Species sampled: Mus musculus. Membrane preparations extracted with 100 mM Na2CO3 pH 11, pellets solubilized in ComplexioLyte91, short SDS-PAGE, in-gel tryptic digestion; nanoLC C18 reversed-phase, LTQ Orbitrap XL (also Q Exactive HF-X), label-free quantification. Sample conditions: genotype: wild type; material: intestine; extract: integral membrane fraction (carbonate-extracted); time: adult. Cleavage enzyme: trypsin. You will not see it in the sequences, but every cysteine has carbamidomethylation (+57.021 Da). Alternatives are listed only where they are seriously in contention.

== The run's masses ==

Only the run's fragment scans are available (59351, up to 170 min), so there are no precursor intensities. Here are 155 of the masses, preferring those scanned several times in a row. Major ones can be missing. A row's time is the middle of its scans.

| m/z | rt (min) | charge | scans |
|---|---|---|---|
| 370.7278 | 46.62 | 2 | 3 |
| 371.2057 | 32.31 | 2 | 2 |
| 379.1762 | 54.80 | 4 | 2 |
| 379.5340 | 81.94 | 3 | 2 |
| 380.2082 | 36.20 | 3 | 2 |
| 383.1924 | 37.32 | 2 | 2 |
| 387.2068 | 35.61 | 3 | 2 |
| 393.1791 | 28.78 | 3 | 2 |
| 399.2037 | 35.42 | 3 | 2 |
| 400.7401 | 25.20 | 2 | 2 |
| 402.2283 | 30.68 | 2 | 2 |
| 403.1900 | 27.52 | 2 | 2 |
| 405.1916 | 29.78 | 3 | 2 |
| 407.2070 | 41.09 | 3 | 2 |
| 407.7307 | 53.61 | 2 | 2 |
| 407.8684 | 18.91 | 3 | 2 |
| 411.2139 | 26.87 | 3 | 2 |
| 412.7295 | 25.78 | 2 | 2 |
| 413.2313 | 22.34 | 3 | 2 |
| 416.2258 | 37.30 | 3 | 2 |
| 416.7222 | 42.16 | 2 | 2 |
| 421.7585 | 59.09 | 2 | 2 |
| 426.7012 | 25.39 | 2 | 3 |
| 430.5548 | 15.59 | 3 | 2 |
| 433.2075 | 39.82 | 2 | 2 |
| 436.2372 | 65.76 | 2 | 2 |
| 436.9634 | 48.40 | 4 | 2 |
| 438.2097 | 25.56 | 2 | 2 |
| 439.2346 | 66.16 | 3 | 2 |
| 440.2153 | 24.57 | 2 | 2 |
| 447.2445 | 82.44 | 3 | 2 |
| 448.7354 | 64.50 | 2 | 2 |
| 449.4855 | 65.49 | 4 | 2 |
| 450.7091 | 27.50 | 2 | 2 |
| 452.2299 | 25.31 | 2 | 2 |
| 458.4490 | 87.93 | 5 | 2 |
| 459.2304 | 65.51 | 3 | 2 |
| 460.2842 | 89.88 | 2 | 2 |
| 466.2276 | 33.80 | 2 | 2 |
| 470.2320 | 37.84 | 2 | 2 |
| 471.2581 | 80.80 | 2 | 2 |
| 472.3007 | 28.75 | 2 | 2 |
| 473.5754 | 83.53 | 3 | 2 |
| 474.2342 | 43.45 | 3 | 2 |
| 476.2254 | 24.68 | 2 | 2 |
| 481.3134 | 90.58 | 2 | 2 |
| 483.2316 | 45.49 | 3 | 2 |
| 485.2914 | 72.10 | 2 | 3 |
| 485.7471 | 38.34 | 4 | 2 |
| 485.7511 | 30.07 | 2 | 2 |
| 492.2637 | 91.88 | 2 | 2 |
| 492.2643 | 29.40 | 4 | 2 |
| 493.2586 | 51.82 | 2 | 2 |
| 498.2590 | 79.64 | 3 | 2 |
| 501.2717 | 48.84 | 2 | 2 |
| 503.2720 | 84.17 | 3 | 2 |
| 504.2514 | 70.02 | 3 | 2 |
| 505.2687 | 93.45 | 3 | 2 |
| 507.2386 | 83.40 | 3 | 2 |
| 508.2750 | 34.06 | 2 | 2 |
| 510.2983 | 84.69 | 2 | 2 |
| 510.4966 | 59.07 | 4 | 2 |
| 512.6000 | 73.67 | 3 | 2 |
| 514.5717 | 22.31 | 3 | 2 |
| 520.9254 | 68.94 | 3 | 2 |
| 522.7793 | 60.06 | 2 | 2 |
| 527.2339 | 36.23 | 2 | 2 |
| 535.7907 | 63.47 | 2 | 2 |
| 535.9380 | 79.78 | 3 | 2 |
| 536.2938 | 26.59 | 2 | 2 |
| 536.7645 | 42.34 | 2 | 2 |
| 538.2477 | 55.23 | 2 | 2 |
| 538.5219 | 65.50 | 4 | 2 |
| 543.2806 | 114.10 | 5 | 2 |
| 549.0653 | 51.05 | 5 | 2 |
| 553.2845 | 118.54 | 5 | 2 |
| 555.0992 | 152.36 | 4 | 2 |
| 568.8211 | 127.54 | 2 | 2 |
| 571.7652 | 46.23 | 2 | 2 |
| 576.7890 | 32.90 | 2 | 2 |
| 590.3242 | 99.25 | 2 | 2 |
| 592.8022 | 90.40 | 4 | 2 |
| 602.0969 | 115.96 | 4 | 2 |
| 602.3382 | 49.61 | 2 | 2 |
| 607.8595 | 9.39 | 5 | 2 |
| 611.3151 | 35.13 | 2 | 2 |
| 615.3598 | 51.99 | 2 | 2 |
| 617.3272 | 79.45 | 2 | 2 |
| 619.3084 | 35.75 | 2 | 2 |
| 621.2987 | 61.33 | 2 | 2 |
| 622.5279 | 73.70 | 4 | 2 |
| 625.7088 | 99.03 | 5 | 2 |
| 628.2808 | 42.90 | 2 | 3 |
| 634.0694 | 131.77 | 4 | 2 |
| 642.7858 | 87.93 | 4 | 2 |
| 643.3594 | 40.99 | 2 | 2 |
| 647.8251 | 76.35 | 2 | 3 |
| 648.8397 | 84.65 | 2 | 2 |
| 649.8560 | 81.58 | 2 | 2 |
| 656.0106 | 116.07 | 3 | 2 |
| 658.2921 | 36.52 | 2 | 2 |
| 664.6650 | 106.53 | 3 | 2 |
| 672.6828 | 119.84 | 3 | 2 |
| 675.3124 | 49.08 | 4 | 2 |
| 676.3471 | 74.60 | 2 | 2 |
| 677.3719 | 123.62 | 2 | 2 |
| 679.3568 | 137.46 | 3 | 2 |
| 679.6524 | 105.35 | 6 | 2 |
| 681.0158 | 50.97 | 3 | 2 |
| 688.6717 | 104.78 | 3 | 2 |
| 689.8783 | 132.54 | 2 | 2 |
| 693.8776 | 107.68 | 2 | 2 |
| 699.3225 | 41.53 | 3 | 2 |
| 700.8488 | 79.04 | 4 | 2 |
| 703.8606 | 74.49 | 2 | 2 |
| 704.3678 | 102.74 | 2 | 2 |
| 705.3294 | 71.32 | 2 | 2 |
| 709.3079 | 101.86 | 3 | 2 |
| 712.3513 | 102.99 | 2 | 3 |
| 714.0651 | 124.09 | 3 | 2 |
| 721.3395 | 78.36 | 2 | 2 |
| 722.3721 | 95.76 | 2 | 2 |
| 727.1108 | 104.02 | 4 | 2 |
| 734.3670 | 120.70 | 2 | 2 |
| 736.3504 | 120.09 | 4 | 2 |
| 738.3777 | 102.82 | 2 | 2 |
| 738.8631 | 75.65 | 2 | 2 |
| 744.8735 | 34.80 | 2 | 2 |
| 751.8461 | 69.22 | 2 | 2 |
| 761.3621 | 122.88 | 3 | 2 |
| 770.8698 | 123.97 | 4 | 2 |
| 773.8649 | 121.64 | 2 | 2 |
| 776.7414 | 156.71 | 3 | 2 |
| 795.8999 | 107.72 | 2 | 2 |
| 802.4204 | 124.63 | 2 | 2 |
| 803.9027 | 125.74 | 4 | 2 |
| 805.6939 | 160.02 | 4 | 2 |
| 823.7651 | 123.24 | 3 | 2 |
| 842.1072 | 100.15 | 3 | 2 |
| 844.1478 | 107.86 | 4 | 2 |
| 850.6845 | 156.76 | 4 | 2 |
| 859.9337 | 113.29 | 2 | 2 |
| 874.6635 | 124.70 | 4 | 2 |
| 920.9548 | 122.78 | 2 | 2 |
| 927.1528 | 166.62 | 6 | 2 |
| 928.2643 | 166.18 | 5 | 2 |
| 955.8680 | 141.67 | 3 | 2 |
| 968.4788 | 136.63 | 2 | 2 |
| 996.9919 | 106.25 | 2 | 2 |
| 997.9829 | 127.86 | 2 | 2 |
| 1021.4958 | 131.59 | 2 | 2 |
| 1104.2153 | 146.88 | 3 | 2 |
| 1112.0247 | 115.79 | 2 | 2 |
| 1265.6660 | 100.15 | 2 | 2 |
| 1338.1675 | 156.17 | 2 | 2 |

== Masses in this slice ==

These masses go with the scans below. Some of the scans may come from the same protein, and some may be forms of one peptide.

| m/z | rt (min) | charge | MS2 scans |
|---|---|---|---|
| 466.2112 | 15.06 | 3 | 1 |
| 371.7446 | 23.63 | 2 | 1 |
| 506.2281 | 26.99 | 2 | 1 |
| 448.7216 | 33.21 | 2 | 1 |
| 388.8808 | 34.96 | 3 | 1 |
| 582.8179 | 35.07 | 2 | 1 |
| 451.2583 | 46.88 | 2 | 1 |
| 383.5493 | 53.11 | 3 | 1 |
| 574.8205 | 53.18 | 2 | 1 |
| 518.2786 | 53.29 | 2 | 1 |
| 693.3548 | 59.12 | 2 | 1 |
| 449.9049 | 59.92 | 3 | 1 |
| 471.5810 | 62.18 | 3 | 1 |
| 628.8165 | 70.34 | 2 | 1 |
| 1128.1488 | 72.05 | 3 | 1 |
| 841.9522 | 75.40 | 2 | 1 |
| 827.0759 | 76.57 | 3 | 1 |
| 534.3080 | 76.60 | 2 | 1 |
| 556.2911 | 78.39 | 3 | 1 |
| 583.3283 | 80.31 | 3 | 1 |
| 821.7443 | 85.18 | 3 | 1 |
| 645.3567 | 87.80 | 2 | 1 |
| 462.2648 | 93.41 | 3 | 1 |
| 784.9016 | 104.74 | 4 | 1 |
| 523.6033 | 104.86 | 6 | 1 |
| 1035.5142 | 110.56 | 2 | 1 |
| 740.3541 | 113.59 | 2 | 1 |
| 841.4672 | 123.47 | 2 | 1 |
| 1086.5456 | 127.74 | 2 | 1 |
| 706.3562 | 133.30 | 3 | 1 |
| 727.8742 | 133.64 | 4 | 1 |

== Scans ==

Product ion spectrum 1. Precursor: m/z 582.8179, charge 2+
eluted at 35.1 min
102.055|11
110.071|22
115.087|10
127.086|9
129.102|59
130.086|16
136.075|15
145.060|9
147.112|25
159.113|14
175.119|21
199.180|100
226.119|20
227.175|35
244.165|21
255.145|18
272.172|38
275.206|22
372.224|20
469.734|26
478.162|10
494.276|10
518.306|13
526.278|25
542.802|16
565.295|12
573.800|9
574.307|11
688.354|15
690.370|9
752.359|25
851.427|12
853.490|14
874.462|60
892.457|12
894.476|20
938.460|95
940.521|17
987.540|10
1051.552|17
Peptide call: ILSVNM[Oxidation]TDKK (high)
From: Sucrase-isomaltase, intestinal (Mgam, A0A571BF69)
Peak annotations: 129.10 [y1-H2O], 130.09 [y1-NH3], 147.11 [y1], 199.18 [a2], 227.18 [b2], 275.21 [y2], 372.22 [y3-H2O], 469.73 [y8(2+)], 478.16 [int NM[Oxidation]TD], 494.28 [y9-CH4SO(2+)], 526.28 [y9(2+)], 574.31 [prec-NH3(2+)], 752.36 [y6], 851.43 [y7], 874.46 [y8-CH4SO], 938.46 [y8], 987.54 [y9-CH4SO], 1051.55 [y9]

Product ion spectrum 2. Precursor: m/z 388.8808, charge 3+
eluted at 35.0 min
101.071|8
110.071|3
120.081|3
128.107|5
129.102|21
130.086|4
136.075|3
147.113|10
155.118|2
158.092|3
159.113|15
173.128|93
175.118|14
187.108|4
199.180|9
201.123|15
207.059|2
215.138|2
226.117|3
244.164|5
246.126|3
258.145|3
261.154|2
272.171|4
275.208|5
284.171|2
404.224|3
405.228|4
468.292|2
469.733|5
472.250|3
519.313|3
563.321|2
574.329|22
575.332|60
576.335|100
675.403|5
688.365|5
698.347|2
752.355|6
Same neutral mass as scan 1, in a different charge state and at about the same time. Shared peaks include scan 1's y1, y2, y6 and y8(2+).
Peptide call: ILSVNM[Oxidation]TDKK (fairly high)
From: Sucrase-isomaltase, intestinal (Mgam, A0A571BF69)
Peak annotations: 129.10 [y1-H2O], 130.09 [y1-NH3], 147.11 [y1], 187.11 [y3-NH3(2+)], 199.18 [a2], 275.21 [y2], 469.73 [y8(2+)], 688.37 [y6-CH4SO], 752.36 [y6]

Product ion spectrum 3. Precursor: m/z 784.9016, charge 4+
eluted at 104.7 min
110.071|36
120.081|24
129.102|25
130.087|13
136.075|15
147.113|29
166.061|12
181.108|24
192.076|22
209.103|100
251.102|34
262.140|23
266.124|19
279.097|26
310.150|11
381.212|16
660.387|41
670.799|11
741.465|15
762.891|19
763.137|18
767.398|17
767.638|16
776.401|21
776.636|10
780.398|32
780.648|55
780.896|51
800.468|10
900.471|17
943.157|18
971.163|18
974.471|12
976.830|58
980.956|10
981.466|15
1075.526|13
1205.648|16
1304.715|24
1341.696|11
Peptide call: AHTEGSTVVRPLLHEFVSDRETWNIDK (low)
From: Sucrase-isomaltase, intestinal (Mgam, A0A571BF69), if the peptide is right
Peak annotations: 110.07 [immonium H], 120.08 [immonium F], 129.10 [y1-H2O], 130.09 [y1-NH3], 147.11 [y1], 181.11 [a2], 209.10 [b2], 262.14 [y2], 310.15 [b3], 776.40 [y6], 780.40 [prec-H2O(4+)], 780.65 [prec-NH3(4+)], 780.90 [prec-NH3(4+)+i], 943.16 [y24(3+)], 976.83 [y25(3+)]

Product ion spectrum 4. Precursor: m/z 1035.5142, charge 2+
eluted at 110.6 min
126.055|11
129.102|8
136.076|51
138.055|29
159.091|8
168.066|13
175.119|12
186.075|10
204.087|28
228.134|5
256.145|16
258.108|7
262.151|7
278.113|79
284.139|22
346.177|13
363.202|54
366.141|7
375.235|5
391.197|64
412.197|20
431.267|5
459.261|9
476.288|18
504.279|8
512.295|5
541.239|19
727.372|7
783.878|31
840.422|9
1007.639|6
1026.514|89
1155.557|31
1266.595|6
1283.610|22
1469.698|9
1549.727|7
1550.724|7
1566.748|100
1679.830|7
Peptide call: GGYILPWQEPAMNTHLSR (high)
From: Sucrase-isomaltase, intestinal (Mgam, A0A571BF69)
Peak annotations: 136.08 [immonium Y], 159.09 [immonium W], 175.12 [y1], 256.15 [int PW-CO], 258.11 [int QE], 262.15 [y2], 278.11 [b3], 284.14 [int PW], 363.20 [a4], 375.24 [y3], 391.20 [b4], 412.20 [int PWQ], 476.29 [a5], 504.28 [b5], 512.30 [y4], 541.24 [int PWQE], 783.88 [y13(2+)], 840.42 [y14(2+)], 1026.51 [y9], 1155.56 [y10], 1266.60 [y11-NH3], 1283.61 [y11], 1469.70 [y12], 1549.73 [y13-NH3], 1550.72 [y13-NH3+i], 1566.75 [y13], 1679.83 [y14]

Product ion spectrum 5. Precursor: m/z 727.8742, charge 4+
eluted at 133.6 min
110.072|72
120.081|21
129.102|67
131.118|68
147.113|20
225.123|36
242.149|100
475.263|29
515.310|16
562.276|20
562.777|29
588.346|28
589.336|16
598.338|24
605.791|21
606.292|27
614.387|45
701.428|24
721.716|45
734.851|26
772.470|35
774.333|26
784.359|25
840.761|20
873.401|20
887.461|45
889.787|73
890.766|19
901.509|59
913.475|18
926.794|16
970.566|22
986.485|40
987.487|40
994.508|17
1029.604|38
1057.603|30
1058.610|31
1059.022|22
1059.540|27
Peptide call: LQFSTSKEDVGANMEEIKEALIQATR (fairly high)
From: Cadherin-related family member 2 (Cdhr2, E9Q7P9)
Peak annotations: 120.08 [immonium F], 225.12 [b2-NH3], 242.15 [b2], 475.26 [y4], 515.31 [y9(2+)], 588.35 [y5], 701.43 [y6], 772.47 [y7], 840.76 [y23(3+)], 887.46 [y16(2+)], 889.79 [y24(3+)], 901.51 [y8], 994.51 [y18(2+)], 1029.60 [y9], 1059.02 [y19(2+)]

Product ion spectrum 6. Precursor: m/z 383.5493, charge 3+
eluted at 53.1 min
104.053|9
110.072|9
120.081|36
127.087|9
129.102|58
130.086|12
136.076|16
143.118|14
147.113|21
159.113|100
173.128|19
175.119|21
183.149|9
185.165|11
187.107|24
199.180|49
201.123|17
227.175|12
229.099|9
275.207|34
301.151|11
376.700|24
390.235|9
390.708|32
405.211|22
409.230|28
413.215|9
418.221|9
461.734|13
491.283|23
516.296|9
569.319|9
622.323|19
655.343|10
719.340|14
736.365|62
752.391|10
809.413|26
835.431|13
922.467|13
Compared with scan 2, this peptide measures about 15.99 Da lighter. Recurring here: scan 2's y1 and y2. Shifted by that mass, divided by the ion's charge: scan 2's y6 to 736.37, y8(2+) to 461.73.
Peptide call: ILSVNMTDKK (high)
From: Sucrase-isomaltase, intestinal (Mgam, A0A571BF69)
Peak annotations: 104.05 [immonium M], 129.10 [y1-H2O], 130.09 [y1-NH3], 147.11 [y1], 187.11 [y3-NH3(2+)], 199.18 [a2], 227.18 [b2], 275.21 [y2], 301.15 [int SVN], 390.24 [y3], 418.22 [y7(2+)], 461.73 [y8(2+)], 491.28 [y4], 622.32 [y5], 719.34 [y6-NH3], 736.37 [y6], 835.43 [y7], 922.47 [y8]

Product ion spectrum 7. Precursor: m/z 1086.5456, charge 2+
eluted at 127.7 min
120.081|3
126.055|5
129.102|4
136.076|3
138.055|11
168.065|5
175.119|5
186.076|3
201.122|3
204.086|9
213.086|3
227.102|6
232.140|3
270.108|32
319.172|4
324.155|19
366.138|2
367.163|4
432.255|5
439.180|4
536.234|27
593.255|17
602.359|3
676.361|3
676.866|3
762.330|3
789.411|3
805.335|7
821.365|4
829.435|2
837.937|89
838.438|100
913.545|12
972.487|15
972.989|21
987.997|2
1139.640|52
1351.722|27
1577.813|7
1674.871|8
Peptide call: DLPGDPPEPDPEPLTAVLSGR (high)
From: Cadherin-related family member 2 (Cdhr2, E9Q7P9)
Peak annotations: 175.12 [y1], 201.12 [a2], 213.09 [int DP], 227.10 [int PE], 232.14 [y2], 270.11 [int PGD], 319.17 [y3], 324.16 [int PPE], 367.16 [int PGDP], 432.26 [y4], 439.18 [int DPPE], 536.23 [int PPEPD], 593.26 [int PGDPPE], 602.36 [y6], 676.36 [y13(2+)], 676.87 [y13(2+)+i], 789.41 [y15(2+)], 821.37 [b8], 837.94 [y16(2+)], 838.44 [y16(2+)+i], 913.55 [y9], 972.49 [y19(2+)], 972.99 [y19(2+)+i], 1139.64 [y11], 1351.72 [y13], 1577.81 [y15], 1674.87 [y16]

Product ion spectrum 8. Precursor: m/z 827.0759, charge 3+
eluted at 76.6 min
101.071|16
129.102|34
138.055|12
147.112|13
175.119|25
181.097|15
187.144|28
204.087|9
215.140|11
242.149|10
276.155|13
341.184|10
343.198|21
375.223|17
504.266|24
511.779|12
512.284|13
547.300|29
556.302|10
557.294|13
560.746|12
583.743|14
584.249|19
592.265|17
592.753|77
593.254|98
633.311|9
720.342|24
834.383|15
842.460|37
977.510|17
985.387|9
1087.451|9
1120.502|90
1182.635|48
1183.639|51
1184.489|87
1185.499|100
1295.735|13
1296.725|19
Peptide call: KTPIETTAPTAAIPGTNM[Oxidation]YNTDR (fairly high)
From: Cadherin-related family member 2 (Cdhr2, E9Q7P9)
Peak annotations: 175.12 [y1], 341.18 [int APTA], 511.78 [b10-H2O(2+)], 512.28 [b10-H2O(2+)+i], 547.30 [b11-H2O(2+)], 556.30 [b11(2+)], 583.74 [y10-H2O(2+)], 584.25 [y10-H2O(2+)+i], 592.75 [y10(2+)], 593.25 [y10(2+)+i], 842.46 [b8], 1087.45 [y9], 1120.50 [y10-CH4SO], 1182.64 [b12], 1183.64 [b12+i], 1184.49 [y10], 1185.50 [y10+i]

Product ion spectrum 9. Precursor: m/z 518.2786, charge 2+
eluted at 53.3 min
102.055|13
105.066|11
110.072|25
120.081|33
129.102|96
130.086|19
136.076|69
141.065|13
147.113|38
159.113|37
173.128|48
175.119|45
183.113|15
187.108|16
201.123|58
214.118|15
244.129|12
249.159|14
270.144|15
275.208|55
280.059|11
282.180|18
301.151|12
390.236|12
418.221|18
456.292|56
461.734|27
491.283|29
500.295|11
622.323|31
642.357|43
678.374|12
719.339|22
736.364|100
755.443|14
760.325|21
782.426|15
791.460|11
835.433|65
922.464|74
Compared with scan 6, the neutral mass is about 113.08 Da lighter. The peaks in common include that scan's y3, y4, y5, y6, y7, y7(2+), y8 and y8(2+).
Peptide call: LSVNMTDKK (high)
From: Sucrase-isomaltase, intestinal (Mgam, A0A571BF69)
Peak annotations: 129.10 [y1-H2O], 130.09 [y1-NH3], 147.11 [y1], 159.11 [int SV-CO], 173.13 [a2], 183.11 [b2-H2O], 187.11 [int SV], 201.12 [b2], 214.12 [int VN], 244.13 [int DK], 275.21 [y2], 282.18 [b3-H2O], 301.15 [int SVN], 390.24 [y3], 418.22 [y7(2+)], 461.73 [y8(2+)], 491.28 [y4], 622.32 [y5], 719.34 [y6-NH3], 736.36 [y6], 835.43 [y7], 922.46 [y8]

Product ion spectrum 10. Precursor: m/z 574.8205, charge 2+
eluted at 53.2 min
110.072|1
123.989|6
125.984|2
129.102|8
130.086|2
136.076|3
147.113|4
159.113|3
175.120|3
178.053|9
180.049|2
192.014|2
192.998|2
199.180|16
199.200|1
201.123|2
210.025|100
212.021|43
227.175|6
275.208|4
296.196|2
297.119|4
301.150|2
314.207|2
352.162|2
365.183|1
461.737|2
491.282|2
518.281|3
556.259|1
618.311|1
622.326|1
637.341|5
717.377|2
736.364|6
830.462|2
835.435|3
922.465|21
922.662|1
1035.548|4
Same neutral mass as scan 6, in a different charge state and at about the same time. Recurring here: scan 6's y1, y2, y4, y5, y6, y7, y8 and y8(2+).
Peptide call: ILSVNMTDKK (high)
From: Sucrase-isomaltase, intestinal (Mgam, A0A571BF69)
Peak annotations: 129.10 [y1-H2O], 130.09 [y1-NH3], 147.11 [y1], 199.18 [a2], 227.18 [b2], 275.21 [y2], 296.20 [b3-H2O], 301.15 [int SVN], 314.21 [b3], 461.74 [y8(2+)], 491.28 [y4], 518.28 [y9(2+)], 622.33 [y5], 736.36 [y6], 835.44 [y7], 922.47 [y8], 1035.55 [y9]

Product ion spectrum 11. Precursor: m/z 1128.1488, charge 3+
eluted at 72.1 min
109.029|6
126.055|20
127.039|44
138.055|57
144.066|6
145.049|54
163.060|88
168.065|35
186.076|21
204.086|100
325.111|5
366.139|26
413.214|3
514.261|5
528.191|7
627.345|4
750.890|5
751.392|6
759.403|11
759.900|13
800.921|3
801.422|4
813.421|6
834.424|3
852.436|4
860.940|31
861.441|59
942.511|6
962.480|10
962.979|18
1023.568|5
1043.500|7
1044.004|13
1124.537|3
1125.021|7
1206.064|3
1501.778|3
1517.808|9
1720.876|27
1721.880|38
Peptide call: FSVN[Glycan:HexNAc2Hex9]QTTLLTHEK (fairly high)
From: Sucrase-isomaltase, intestinal (Mgam, A0A571BF69)
Peak annotations: 138.06 [oxonium HexNAc fragment], 144.07 [oxonium HexNAc fragment], 168.07 [oxonium HexNAc-2H2O], 186.08 [oxonium HexNAc-H2O], 204.09 [oxonium HexNAc], 366.14 [oxonium HexHexNAc], 413.21 [y3], 514.26 [y4], 528.19 [oxonium Hex2HexNAc], 627.35 [y5], 759.40 [Y0(2+)], 759.90 [Y0(2+)+i], 860.94 [Y1(2+)], 861.44 [Y1(2+)+i], 942.51 [y8], 962.48 [Y2(2+)], 962.98 [Y2(2+)+i], 1043.50 [Y3(2+)], 1044.00 [Y3(2+)+i], 1124.54 [Y4(2+)], 1517.81 [Y0], 1720.88 [Y1], 1721.88 [Y1+i]

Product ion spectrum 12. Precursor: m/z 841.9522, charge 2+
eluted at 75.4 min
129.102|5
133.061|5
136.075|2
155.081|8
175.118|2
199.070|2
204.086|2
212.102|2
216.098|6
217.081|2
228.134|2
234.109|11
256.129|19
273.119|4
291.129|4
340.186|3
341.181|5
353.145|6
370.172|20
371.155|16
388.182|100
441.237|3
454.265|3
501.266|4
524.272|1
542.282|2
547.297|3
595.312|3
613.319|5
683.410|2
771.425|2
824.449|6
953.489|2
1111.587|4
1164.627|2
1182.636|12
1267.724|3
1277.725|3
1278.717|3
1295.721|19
Against scan 8, the neutral mass is about 796.32 Da lighter. Shared peaks include that scan's b12. Moved by the same mass: scan 8's y9 to 291.13 (y3 here), y10 to 388.18 (y4 here).
Peptide call: KTPIETTAPTAAIPGTN (fairly high)
From: Cadherin-related family member 2 (Cdhr2, E9Q7P9)
Peak annotations: 133.06 [y1], 155.08 [int PG], 216.10 [y2-H2O], 217.08 [y2-NH3], 234.11 [y2], 256.13 [int PGT], 273.12 [y3-H2O], 291.13 [y3], 340.19 [int PIE], 341.18 [int APTA], 370.17 [y4-H2O], 371.16 [y4-NH3], 388.18 [y4], 441.24 [int TPIE], 454.27 [int PTAAI], 501.27 [y5], 542.28 [int PIETT], 547.30 [b11-H2O(2+)], 613.32 [int PIETTA], 771.43 [b7], 824.45 [b8-H2O], 1164.63 [b12-H2O], 1182.64 [b12], 1267.72 [a13], 1295.72 [b13]

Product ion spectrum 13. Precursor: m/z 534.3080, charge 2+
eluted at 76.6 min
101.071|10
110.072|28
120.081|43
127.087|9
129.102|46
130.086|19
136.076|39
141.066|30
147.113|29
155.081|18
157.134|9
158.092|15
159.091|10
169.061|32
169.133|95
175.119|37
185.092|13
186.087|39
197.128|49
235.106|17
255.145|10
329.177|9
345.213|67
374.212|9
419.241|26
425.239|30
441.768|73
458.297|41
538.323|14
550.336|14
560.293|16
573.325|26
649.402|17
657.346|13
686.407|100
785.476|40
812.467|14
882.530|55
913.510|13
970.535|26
Peptide call: ANPVLDLPTK (high)
From: Cadherin-related family member 2 (Cdhr2, E9Q7P9)
Peak annotations: 129.10 [y1-H2O], 130.09 [y1-NH3], 147.11 [y1], 158.09 [a2], 169.06 [b2-NH3], 169.13 [int PV-CO], 186.09 [b2], 197.13 [int PV], 255.15 [a3], 345.21 [y3], 425.24 [int PVLD], 441.77 [y8(2+)], 458.30 [y4], 538.32 [int PVLDL], 573.33 [y5], 686.41 [y6], 785.48 [y7], 882.53 [y8]

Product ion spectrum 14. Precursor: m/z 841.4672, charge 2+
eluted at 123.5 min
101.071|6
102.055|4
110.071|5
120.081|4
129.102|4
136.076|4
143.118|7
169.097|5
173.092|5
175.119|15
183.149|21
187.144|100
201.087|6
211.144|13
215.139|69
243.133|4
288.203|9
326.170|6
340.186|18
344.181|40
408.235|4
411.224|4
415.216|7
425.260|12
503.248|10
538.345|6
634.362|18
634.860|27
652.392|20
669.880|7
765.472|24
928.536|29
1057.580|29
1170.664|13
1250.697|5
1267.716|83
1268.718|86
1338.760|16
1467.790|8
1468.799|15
Peptide call: TLEAPLEYINLHIR (high)
From: Sucrase-isomaltase, intestinal (Mgam, A0A571BF69)
Peak annotations: 102.06 [immonium E], 110.07 [immonium H], 136.08 [immonium Y], 169.10 [int AP], 173.09 [int EA-CO], 175.12 [y1], 183.15 [int PL-CO], 187.14 [a2], 201.09 [int EA], 211.14 [int PL], 215.14 [b2], 243.13 [int LE], 288.20 [y2], 326.17 [b3-H2O], 340.19 [int PLE], 344.18 [b3], 408.24 [y3-NH3], 411.22 [int LEAP], 415.22 [b4], 425.26 [y3], 503.25 [int PLEY], 538.35 [y4], 634.36 [y10(2+)], 634.86 [y10(2+)+i], 652.39 [y5], 669.88 [y11(2+)], 765.47 [y6], 928.54 [y7], 1057.58 [y8], 1170.66 [y9], 1250.70 [y10-NH3], 1267.72 [y10], 1268.72 [y10+i], 1338.76 [y11], 1467.79 [y12]

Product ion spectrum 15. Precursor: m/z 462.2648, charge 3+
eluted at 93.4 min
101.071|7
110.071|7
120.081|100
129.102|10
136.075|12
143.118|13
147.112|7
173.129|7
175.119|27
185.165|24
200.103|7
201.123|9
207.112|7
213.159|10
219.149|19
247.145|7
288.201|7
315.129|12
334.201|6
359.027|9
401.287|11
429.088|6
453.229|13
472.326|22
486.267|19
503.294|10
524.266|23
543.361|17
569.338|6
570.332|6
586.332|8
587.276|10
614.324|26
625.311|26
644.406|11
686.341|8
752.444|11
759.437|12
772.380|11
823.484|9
Peptide call: VIAQDVDTAALLR (high)
From: Cadherin-related family member 2 (Cdhr2, E9Q7P9)
Peak annotations: 101.07 [immonium Q], 175.12 [y1], 185.17 [a2], 213.16 [b2], 288.20 [y2], 315.13 [int AQD], 401.29 [y3], 472.33 [y4], 543.36 [y5], 644.41 [y6], 759.44 [y7]

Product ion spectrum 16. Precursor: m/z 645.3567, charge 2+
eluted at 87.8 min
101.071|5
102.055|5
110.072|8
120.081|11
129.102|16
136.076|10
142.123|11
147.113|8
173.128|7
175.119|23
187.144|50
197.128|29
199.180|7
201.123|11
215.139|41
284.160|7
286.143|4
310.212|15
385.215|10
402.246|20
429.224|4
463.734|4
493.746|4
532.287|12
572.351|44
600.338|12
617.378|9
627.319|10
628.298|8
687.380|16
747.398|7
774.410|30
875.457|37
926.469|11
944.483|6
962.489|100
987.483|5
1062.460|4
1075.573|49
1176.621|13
Peptide call: ITISTSDGLNIR (high)
From: Cadherin-related family member 2 (Cdhr2, E9Q7P9)
Peak annotations: 173.13 [int IS-CO], 175.12 [y1], 187.14 [a2], 197.13 [b2-H2O], 201.12 [int IS], 215.14 [b2], 310.21 [b3-H2O], 385.22 [y3-NH3], 402.25 [y3], 429.22 [y8-H2O(2+)], 572.35 [y5], 687.38 [y6], 774.41 [y7], 875.46 [y8], 944.48 [y9-H2O], 962.49 [y9], 1075.57 [y10], 1176.62 [y11]

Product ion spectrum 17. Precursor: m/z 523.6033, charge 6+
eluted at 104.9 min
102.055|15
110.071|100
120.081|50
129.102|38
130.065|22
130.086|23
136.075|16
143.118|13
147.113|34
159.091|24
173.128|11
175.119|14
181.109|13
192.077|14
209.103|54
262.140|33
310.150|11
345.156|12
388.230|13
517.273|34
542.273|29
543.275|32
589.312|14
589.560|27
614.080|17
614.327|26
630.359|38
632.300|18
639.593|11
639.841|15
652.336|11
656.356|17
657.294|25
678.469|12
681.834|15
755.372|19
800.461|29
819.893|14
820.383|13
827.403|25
Peptide call: AHTEGSTVVRPLLHEFVSDRETWNIDK (fairly high)
From: Sucrase-isomaltase, intestinal (Mgam, A0A571BF69)
Peak annotations: 102.06 [immonium E], 110.07 [immonium H], 120.08 [immonium F], 129.10 [y1-H2O], 130.09 [y1-NH3], 147.11 [y1], 159.09 [immonium W], 181.11 [a2], 209.10 [b2], 262.14 [y2], 310.15 [b3], 632.30 [y10(2+)], 681.83 [y11(2+)], 755.37 [y12(2+)], 819.89 [y13(2+)]

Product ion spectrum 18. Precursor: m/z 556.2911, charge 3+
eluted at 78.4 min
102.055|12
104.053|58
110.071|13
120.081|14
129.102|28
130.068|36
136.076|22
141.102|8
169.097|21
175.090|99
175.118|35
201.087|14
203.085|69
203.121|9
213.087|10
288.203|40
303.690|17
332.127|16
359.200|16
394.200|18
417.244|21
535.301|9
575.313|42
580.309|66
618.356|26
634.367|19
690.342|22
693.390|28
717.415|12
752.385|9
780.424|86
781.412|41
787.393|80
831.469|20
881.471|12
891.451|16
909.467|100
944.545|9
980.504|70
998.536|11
Peptide call: GVLHQVM[Oxidation]VPDSEALR (high)
From: DnaJ homolog subfamily C member 11 (Dnajc11, Q5U458)
Peak annotations: 102.06 [immonium E], 104.05 [immonium M], 110.07 [immonium H], 129.10 [a2], 175.12 [y1], 288.20 [y2], 394.20 [y7(2+)], 535.30 [b5], 575.31 [y5], 634.37 [b6], 690.34 [y6], 787.39 [y7]

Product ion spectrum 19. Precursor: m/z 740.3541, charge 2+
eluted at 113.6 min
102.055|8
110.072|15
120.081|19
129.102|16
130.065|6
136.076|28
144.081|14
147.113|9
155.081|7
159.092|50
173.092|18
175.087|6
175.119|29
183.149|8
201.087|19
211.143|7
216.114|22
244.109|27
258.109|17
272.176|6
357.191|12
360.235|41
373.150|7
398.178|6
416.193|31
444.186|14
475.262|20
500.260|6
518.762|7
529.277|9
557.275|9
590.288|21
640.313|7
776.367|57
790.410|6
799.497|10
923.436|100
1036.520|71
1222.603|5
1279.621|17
Peptide call: AEGWLFWDDGKR (high)
From: Sucrase-isomaltase, intestinal (Mgam, A0A571BF69)
Peak annotations: 102.06 [immonium E], 120.08 [immonium F], 159.09 [immonium W], 173.09 [a2], 175.12 [y1], 201.09 [b2], 216.11 [int GW-CO], 244.11 [int GW], 258.11 [b3], 357.19 [int GWL], 360.24 [y3], 373.15 [int EGW], 416.19 [a4], 444.19 [b4], 475.26 [y4], 518.76 [y8(2+)], 529.28 [a5], 557.28 [b5], 590.29 [y5], 640.31 [y10(2+)], 776.37 [y6], 923.44 [y7], 1036.52 [y8], 1222.60 [y9], 1279.62 [y10]

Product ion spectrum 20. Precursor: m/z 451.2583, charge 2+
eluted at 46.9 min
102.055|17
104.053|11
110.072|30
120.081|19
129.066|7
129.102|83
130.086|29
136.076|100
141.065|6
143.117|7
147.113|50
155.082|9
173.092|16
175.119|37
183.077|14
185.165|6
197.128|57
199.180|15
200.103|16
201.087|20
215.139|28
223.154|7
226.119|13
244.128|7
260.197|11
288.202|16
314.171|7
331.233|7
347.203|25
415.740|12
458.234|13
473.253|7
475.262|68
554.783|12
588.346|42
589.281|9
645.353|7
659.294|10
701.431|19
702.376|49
Against scan 5, this peptide measures about 2006.97 Da lighter. The peaks in common include scan 5's y4, y5 and y6.
Peptide call: EALIQATR (high)
From: Cadherin-related family member 2 (Cdhr2, E9Q7P9)
Peak annotations: 102.06 [a1], 173.09 [a2], 175.12 [y1], 183.08 [b2-H2O], 201.09 [b2], 314.17 [b3], 347.20 [y3], 458.23 [y4-NH3], 475.26 [y4], 588.35 [y5], 701.43 [y6]

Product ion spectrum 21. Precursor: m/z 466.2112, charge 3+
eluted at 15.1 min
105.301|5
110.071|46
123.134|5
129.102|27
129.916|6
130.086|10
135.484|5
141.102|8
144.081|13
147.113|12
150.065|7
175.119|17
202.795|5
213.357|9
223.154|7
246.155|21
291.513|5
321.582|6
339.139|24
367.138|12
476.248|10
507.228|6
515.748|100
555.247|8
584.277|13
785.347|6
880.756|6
Peptide call: GGDHPGREDTEAR (fairly high)
From: Beta-1,4-N-acetylgalactosaminyltransferase 3 (B4galnt3, Q6L8S8)
Peak annotations: 110.07 [immonium H], 175.12 [y1], 246.16 [y2], 339.14 [a4], 367.14 [b4], 476.25 [y4], 507.23 [y9-NH3(2+)], 515.75 [y9(2+)], 555.25 [int PGRED], 584.28 [y10(2+)]

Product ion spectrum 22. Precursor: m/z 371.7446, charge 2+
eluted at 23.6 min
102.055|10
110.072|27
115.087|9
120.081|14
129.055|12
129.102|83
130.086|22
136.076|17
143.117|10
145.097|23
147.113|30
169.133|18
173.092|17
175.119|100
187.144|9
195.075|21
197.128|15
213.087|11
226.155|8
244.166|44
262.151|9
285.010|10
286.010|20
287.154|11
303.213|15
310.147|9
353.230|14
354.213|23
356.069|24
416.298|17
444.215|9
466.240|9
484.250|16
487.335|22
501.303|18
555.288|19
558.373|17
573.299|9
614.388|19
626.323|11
Peptide call: KLAVSPK (high)
From: Beta-1,4-N-acetylgalactosaminyltransferase 3 (B4galnt3, Q6L8S8) (or a close relative)
Peak annotations: 129.10 [y1-H2O], 130.09 [y1-NH3], 147.11 [y1], 226.16 [y2-H2O], 244.17 [y2], 501.30 [y5], 614.39 [y6]
Looks chimeric with: RPETAAALKR [z=3] - 175.12 [y1], 303.21 [y2], 416.30 [y3], 484.25 [b4], 487.34 [y4], 555.29 [b5], 558.37 [y5], 626.32 [b6]

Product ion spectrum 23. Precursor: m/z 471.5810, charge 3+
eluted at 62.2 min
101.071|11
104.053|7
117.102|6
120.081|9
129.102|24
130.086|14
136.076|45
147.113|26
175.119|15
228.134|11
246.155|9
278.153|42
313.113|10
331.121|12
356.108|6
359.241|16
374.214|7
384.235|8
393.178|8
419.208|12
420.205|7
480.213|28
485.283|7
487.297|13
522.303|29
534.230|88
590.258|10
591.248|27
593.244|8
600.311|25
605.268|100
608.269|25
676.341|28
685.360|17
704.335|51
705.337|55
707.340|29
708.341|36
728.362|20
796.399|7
Peptide call: RINTDQYYLAR (high)
From: Sucrase-isomaltase, intestinal (Mgam, A0A571BF69)
Peak annotations: 101.07 [immonium Q], 136.08 [immonium Y], 175.12 [y1], 246.16 [y2], 359.24 [y3], 384.24 [b3], 485.28 [b4], 522.30 [y4], 600.31 [b5], 685.36 [y5], 728.36 [b6], 796.40 [y6-NH3]
Looks chimeric with: RFDDAVVQSDMK [z=3] - 147.11 [y1], 278.15 [y2], 393.18 [y3], 480.21 [y4], 534.23 [b4], 605.27 [b5], 608.27 [y5], 704.34 [b6], 707.34 [y6]

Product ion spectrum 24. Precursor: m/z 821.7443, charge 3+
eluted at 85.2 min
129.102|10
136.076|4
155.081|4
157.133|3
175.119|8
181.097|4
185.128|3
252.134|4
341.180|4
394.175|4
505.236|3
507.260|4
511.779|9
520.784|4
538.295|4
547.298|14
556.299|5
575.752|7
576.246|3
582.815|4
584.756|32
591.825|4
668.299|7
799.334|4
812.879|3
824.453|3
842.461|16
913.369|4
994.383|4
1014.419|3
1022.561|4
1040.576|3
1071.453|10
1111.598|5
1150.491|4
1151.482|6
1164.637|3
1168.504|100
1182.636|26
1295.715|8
Relative to scan 8, this peptide measures about 15.99 Da lighter. Shared peaks include scan 8's b8, b11(2+), b12 and y1. Moved by the same mass, divided by the ion's charge: that scan's y9 to 1071.45, y10 to 1168.50, y10(2+) to 584.76.
Peptide call: KTPIETTAPTAAIPGTNMYNTDR (high)
From: Cadherin-related family member 2 (Cdhr2, E9Q7P9)
Peak annotations: 136.08 [immonium Y], 155.08 [int PG], 157.13 [int AI-CO], 175.12 [y1], 185.13 [int AI], 341.18 [int APTA], 505.24 [y4], 511.78 [b10-H2O(2+)], 520.78 [b10(2+)], 547.30 [b11-H2O(2+)], 556.30 [b11(2+)], 575.75 [y10-H2O(2+)], 576.25 [y10-NH3(2+)], 582.82 [b12-H2O(2+)], 584.76 [y10(2+)], 591.83 [b12(2+)], 668.30 [y5], 799.33 [y6], 824.45 [b8-H2O], 842.46 [b8], 1014.42 [y8], 1022.56 [b10-H2O], 1071.45 [y9], 1111.60 [b11], 1150.49 [y10-H2O], 1151.48 [y10-NH3], 1168.50 [y10], 1182.64 [b12], 1295.72 [b13]

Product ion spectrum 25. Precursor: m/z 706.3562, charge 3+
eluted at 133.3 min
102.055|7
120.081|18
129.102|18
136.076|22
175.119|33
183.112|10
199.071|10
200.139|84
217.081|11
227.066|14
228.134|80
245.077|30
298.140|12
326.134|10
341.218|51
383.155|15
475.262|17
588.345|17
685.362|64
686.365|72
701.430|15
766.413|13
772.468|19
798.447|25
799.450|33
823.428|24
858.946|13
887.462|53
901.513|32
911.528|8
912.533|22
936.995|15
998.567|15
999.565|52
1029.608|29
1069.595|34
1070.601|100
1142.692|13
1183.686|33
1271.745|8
Compared with scan 5, this peptide measures about 791.42 Da lighter. Shared peaks include that scan's y4, y5, y6, y7, y8, y9 and y16(2+).
Peptide call: EDVGANMEEIKEALIQATR (high)
From: Cadherin-related family member 2 (Cdhr2, E9Q7P9)
Peak annotations: 102.06 [a1], 175.12 [y1], 217.08 [a2], 227.07 [b2-H2O], 245.08 [b2], 326.13 [b3-H2O], 383.16 [b4-H2O], 475.26 [y4], 588.35 [y5], 701.43 [y6], 766.41 [y13(2+)], 772.47 [y7], 823.43 [y14(2+)], 858.95 [y15(2+)], 887.46 [y16(2+)], 901.51 [y8], 937.00 [y17(2+)], 1029.61 [y9], 1142.69 [y10], 1271.75 [y11]
Looks chimeric with: NLIASLIPNIADR [z=2] - 228.13 [b2], 341.22 [b3], 685.36 [y6], 798.45 [y7], 911.53 [y8], 998.57 [y9], 1069.60 [y10]

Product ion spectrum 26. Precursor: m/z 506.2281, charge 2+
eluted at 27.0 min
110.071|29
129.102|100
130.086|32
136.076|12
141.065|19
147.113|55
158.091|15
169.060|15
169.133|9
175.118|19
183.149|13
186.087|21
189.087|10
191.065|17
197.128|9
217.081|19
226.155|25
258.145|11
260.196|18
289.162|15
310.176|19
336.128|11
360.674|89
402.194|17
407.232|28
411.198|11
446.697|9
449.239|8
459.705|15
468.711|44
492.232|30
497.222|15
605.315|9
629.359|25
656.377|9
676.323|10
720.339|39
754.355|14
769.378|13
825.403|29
Peptide call: [Gln->pyro-Glu]-QSHRIDTDG (high)
From: DnaJ homolog subfamily C member 11 (Dnajc11, Q5U458)
Peak annotations: 110.07 [immonium H], 191.07 [y2], 336.13 [b3], 360.67 [b6(2+)], 402.19 [b7-H2O(2+)], 411.20 [b7(2+)], 459.71 [b8-H2O(2+)], 468.71 [b8(2+)], 492.23 [b4], 497.22 [prec-H2O(2+)], 605.32 [b5], 676.32 [y6], 720.34 [b6]

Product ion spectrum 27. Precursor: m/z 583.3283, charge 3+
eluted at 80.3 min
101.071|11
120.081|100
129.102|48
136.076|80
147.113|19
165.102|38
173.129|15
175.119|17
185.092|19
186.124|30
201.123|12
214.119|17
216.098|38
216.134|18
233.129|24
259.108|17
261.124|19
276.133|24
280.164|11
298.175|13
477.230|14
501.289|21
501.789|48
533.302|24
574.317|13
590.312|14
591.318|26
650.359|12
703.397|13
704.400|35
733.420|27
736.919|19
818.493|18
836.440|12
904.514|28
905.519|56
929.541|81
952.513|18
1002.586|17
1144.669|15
Peptide call: FQSQISKPVSLSASLR (fairly high)
From: Beta-1,4-N-acetylgalactosaminyltransferase 3 (B4galnt3, Q6L8S8)
Peak annotations: 101.07 [immonium Q], 120.08 [immonium F], 175.12 [y1], 259.11 [b2-NH3], 276.13 [b2], 533.30 [y5], 733.42 [y7], 736.92 [y14(2+)], 929.54 [y9], 1144.67 [y11]

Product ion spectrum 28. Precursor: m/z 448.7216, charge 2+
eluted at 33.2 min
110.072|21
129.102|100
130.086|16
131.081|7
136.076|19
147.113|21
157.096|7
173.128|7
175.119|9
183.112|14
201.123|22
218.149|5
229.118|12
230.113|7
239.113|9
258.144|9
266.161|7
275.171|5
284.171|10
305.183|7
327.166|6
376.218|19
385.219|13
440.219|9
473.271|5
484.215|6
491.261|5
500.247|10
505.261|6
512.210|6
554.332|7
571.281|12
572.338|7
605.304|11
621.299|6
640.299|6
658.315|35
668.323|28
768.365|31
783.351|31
Peptide call: LDYETQK (high)
From: Cadherin-related family member 2 (Cdhr2, E9Q7P9)
Peak annotations: 129.10 [y1-H2O], 130.09 [y1-NH3], 136.08 [immonium Y], 147.11 [y1], 201.12 [a2], 229.12 [b2], 258.14 [y2-NH3], 275.17 [y2], 376.22 [y3], 505.26 [y4], 668.32 [y5], 783.35 [y6]
Looks chimeric with: KYNWSAK [z=2] - 218.15 [y2], 305.18 [y3], 491.26 [y4], 605.30 [y5], 768.37 [y6]

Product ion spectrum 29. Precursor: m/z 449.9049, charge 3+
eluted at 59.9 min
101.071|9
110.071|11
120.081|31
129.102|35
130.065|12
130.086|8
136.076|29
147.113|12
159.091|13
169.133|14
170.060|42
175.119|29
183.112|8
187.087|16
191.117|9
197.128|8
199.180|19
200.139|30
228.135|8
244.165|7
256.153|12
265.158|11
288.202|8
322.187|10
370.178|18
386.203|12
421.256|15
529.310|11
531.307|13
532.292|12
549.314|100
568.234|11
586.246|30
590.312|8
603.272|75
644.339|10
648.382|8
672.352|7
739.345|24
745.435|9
Peptide call: KDGTSNPVQVFR (high)
From: Cadherin-related family member 2 (Cdhr2, E9Q7P9)
Peak annotations: 101.07 [immonium Q], 120.08 [immonium F], 169.13 [int PV-CO], 175.12 [y1], 197.13 [int PV], 200.14 [int VQ-CO], 228.14 [int VQ], 322.19 [y2], 421.26 [y3], 531.31 [y4-H2O], 532.29 [y4-NH3], 549.31 [y4], 586.25 [b6-NH3], 603.27 [b6], 648.38 [y5], 745.44 [y6]

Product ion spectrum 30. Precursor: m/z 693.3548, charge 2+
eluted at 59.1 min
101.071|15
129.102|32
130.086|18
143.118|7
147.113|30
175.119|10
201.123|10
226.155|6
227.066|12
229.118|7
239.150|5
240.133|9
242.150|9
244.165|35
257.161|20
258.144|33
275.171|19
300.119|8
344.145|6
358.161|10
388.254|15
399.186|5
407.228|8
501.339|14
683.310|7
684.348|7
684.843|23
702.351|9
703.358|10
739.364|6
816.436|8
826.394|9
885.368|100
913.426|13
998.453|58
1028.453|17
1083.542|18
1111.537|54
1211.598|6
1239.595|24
Peptide call: [Gln->pyro-Glu]-QRENTASDILQK (fairly high)
From: DnaJ homolog subfamily C member 11 (Dnajc11, Q5U458)
Peak annotations: 101.07 [immonium Q], 129.10 [y1-H2O], 130.09 [y1-NH3], 147.11 [y1], 201.12 [int DI-CO], 229.12 [int DI], 242.15 [int LQ], 257.16 [y2-H2O], 258.14 [y2-NH3], 275.17 [y2], 388.25 [y3], 501.34 [y4], 683.31 [b6], 684.35 [prec-H2O(2+)], 684.84 [prec-NH3(2+)], 885.37 [b8], 998.45 [b9], 1083.54 [a10], 1111.54 [b10], 1211.60 [a11], 1239.60 [b11]

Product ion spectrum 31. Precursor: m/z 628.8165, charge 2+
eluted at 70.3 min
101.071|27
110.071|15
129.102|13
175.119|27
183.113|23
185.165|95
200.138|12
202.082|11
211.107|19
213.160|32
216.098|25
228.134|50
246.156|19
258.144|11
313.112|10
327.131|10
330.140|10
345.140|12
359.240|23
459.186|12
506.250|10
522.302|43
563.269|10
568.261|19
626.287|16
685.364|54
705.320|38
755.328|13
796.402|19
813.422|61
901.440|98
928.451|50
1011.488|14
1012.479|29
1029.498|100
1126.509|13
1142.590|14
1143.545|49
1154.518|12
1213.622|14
Compared with scan 23, this peptide measures about 156.10 Da lighter. Shared peaks include scan 23's y1, y2, y3, y4 and y5. Shifted by that mass: that scan's b3 to 228.13 (b2 here).
Peptide call: INTDQYYLAR (high)
From: Sucrase-isomaltase, intestinal (Mgam, A0A571BF69)
Peak annotations: 101.07 [immonium Q], 175.12 [y1], 200.14 [a2], 211.11 [b2-NH3], 216.10 [int NT], 228.13 [b2], 246.16 [y2], 327.13 [int YY], 345.14 [int TDQ], 359.24 [y3], 459.19 [int NTDQ], 506.25 [y8-H2O(2+)], 522.30 [y4], 563.27 [y9-H2O(2+)], 685.36 [y5], 796.40 [y6-NH3], 813.42 [y6], 928.45 [y7], 1012.48 [y8-NH3], 1029.50 [y8], 1126.51 [y9-NH3], 1143.55 [y9]
Looks chimeric with: VLNSQEALQPVHYEEK [z=3] - 213.16 [b2], 568.26 [y4], 705.32 [y5], 901.44 [y7], 1213.62 [y10]

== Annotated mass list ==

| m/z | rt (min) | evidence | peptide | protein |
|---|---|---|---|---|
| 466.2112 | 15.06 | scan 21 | GGDHPGREDTEAR | B4galnt3 |
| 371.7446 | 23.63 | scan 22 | KLAVSPK | B4galnt3 (or a close relative) |
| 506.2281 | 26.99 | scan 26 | [Gln->pyro-Glu]-QSHRIDTDG | Dnajc11 |
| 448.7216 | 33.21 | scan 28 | LDYETQK | Cdhr2 |
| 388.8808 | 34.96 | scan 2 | ILSVNM[Oxidation]TDKK | Mgam |
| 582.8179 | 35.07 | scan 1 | ILSVNM[Oxidation]TDKK | Mgam |
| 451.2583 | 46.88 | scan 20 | EALIQATR | Cdhr2 |
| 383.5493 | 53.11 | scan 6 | ILSVNMTDKK | Mgam |
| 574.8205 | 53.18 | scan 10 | ILSVNMTDKK | Mgam |
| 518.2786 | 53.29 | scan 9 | LSVNMTDKK | Mgam |
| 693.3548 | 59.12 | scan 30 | [Gln->pyro-Glu]-QRENTASDILQK | Dnajc11 |
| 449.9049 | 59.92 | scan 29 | KDGTSNPVQVFR | Cdhr2 |
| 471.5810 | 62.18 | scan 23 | RINTDQYYLAR | Mgam |
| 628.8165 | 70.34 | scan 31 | INTDQYYLAR | Mgam |
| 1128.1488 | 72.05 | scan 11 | FSVN[Glycan:HexNAc2Hex9]QTTLLTHEK | Mgam |
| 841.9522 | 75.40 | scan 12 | KTPIETTAPTAAIPGTN | Cdhr2 |
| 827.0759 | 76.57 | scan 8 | KTPIETTAPTAAIPGTNM[Oxidation]YNTDR | Cdhr2 |
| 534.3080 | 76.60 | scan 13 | ANPVLDLPTK | Cdhr2 |
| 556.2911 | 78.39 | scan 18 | GVLHQVM[Oxidation]VPDSEALR | Dnajc11 |
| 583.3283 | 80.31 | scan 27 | FQSQISKPVSLSASLR | B4galnt3 |
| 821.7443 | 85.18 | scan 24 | KTPIETTAPTAAIPGTNMYNTDR | Cdhr2 |
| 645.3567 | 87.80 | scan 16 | ITISTSDGLNIR | Cdhr2 |
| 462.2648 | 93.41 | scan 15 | VIAQDVDTAALLR | Cdhr2 |
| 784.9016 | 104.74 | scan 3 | AHTEGSTVVRPLLHEFVSDRETWNIDK (uncertain) | Mgam, if the peptide is right |
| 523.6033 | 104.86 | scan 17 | AHTEGSTVVRPLLHEFVSDRETWNIDK | Mgam |
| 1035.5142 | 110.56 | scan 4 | GGYILPWQEPAMNTHLSR | Mgam |
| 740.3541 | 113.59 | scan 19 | AEGWLFWDDGKR | Mgam |
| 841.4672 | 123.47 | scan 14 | TLEAPLEYINLHIR | Mgam |
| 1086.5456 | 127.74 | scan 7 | DLPGDPPEPDPEPLTAVLSGR | Cdhr2 |
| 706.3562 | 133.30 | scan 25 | EDVGANMEEIKEALIQATR | Cdhr2 |
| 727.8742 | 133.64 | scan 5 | LQFSTSKEDVGANMEEIKEALIQATR | Cdhr2 |

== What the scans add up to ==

- Scans 1, 2, 4, 6, 9, 10, 11, 14, 17, 19, 23 and 31: 9 peptides of Sucrase-isomaltase, intestinal (Mgam, A0A571BF69). These scans cover residues 3389-3415, 3462-3493, 3509-3543 and 3593-3602 of its 3616 residues. Scan 3 may belong here too.
- Scans 5, 7, 8, 12, 13, 15, 16, 20, 24, 25, 28 and 29: 11 peptides of Cadherin-related family member 2 (Cdhr2, E9Q7P9). These scans cover residues 95-106, 765-771, 830-842, 975-986, 1049-1074, 1194-1226 and 1264-1284 of its 1308 residues.
- Scans 18, 26 and 30: 3 peptides of DnaJ homolog subfamily C member 11 (Dnajc11, Q5U458). These scans cover residues 423-434, 533-547 and 551-559 of its 559 residues.
- Scans 21, 22 and 27: 3 peptides of Beta-1,4-N-acetylgalactosaminyltransferase 3 (B4galnt3, Q6L8S8). These scans cover residues 156-162, 227-242 and 724-736 of its 986 residues. 1 of the peptides could also come from a close relative.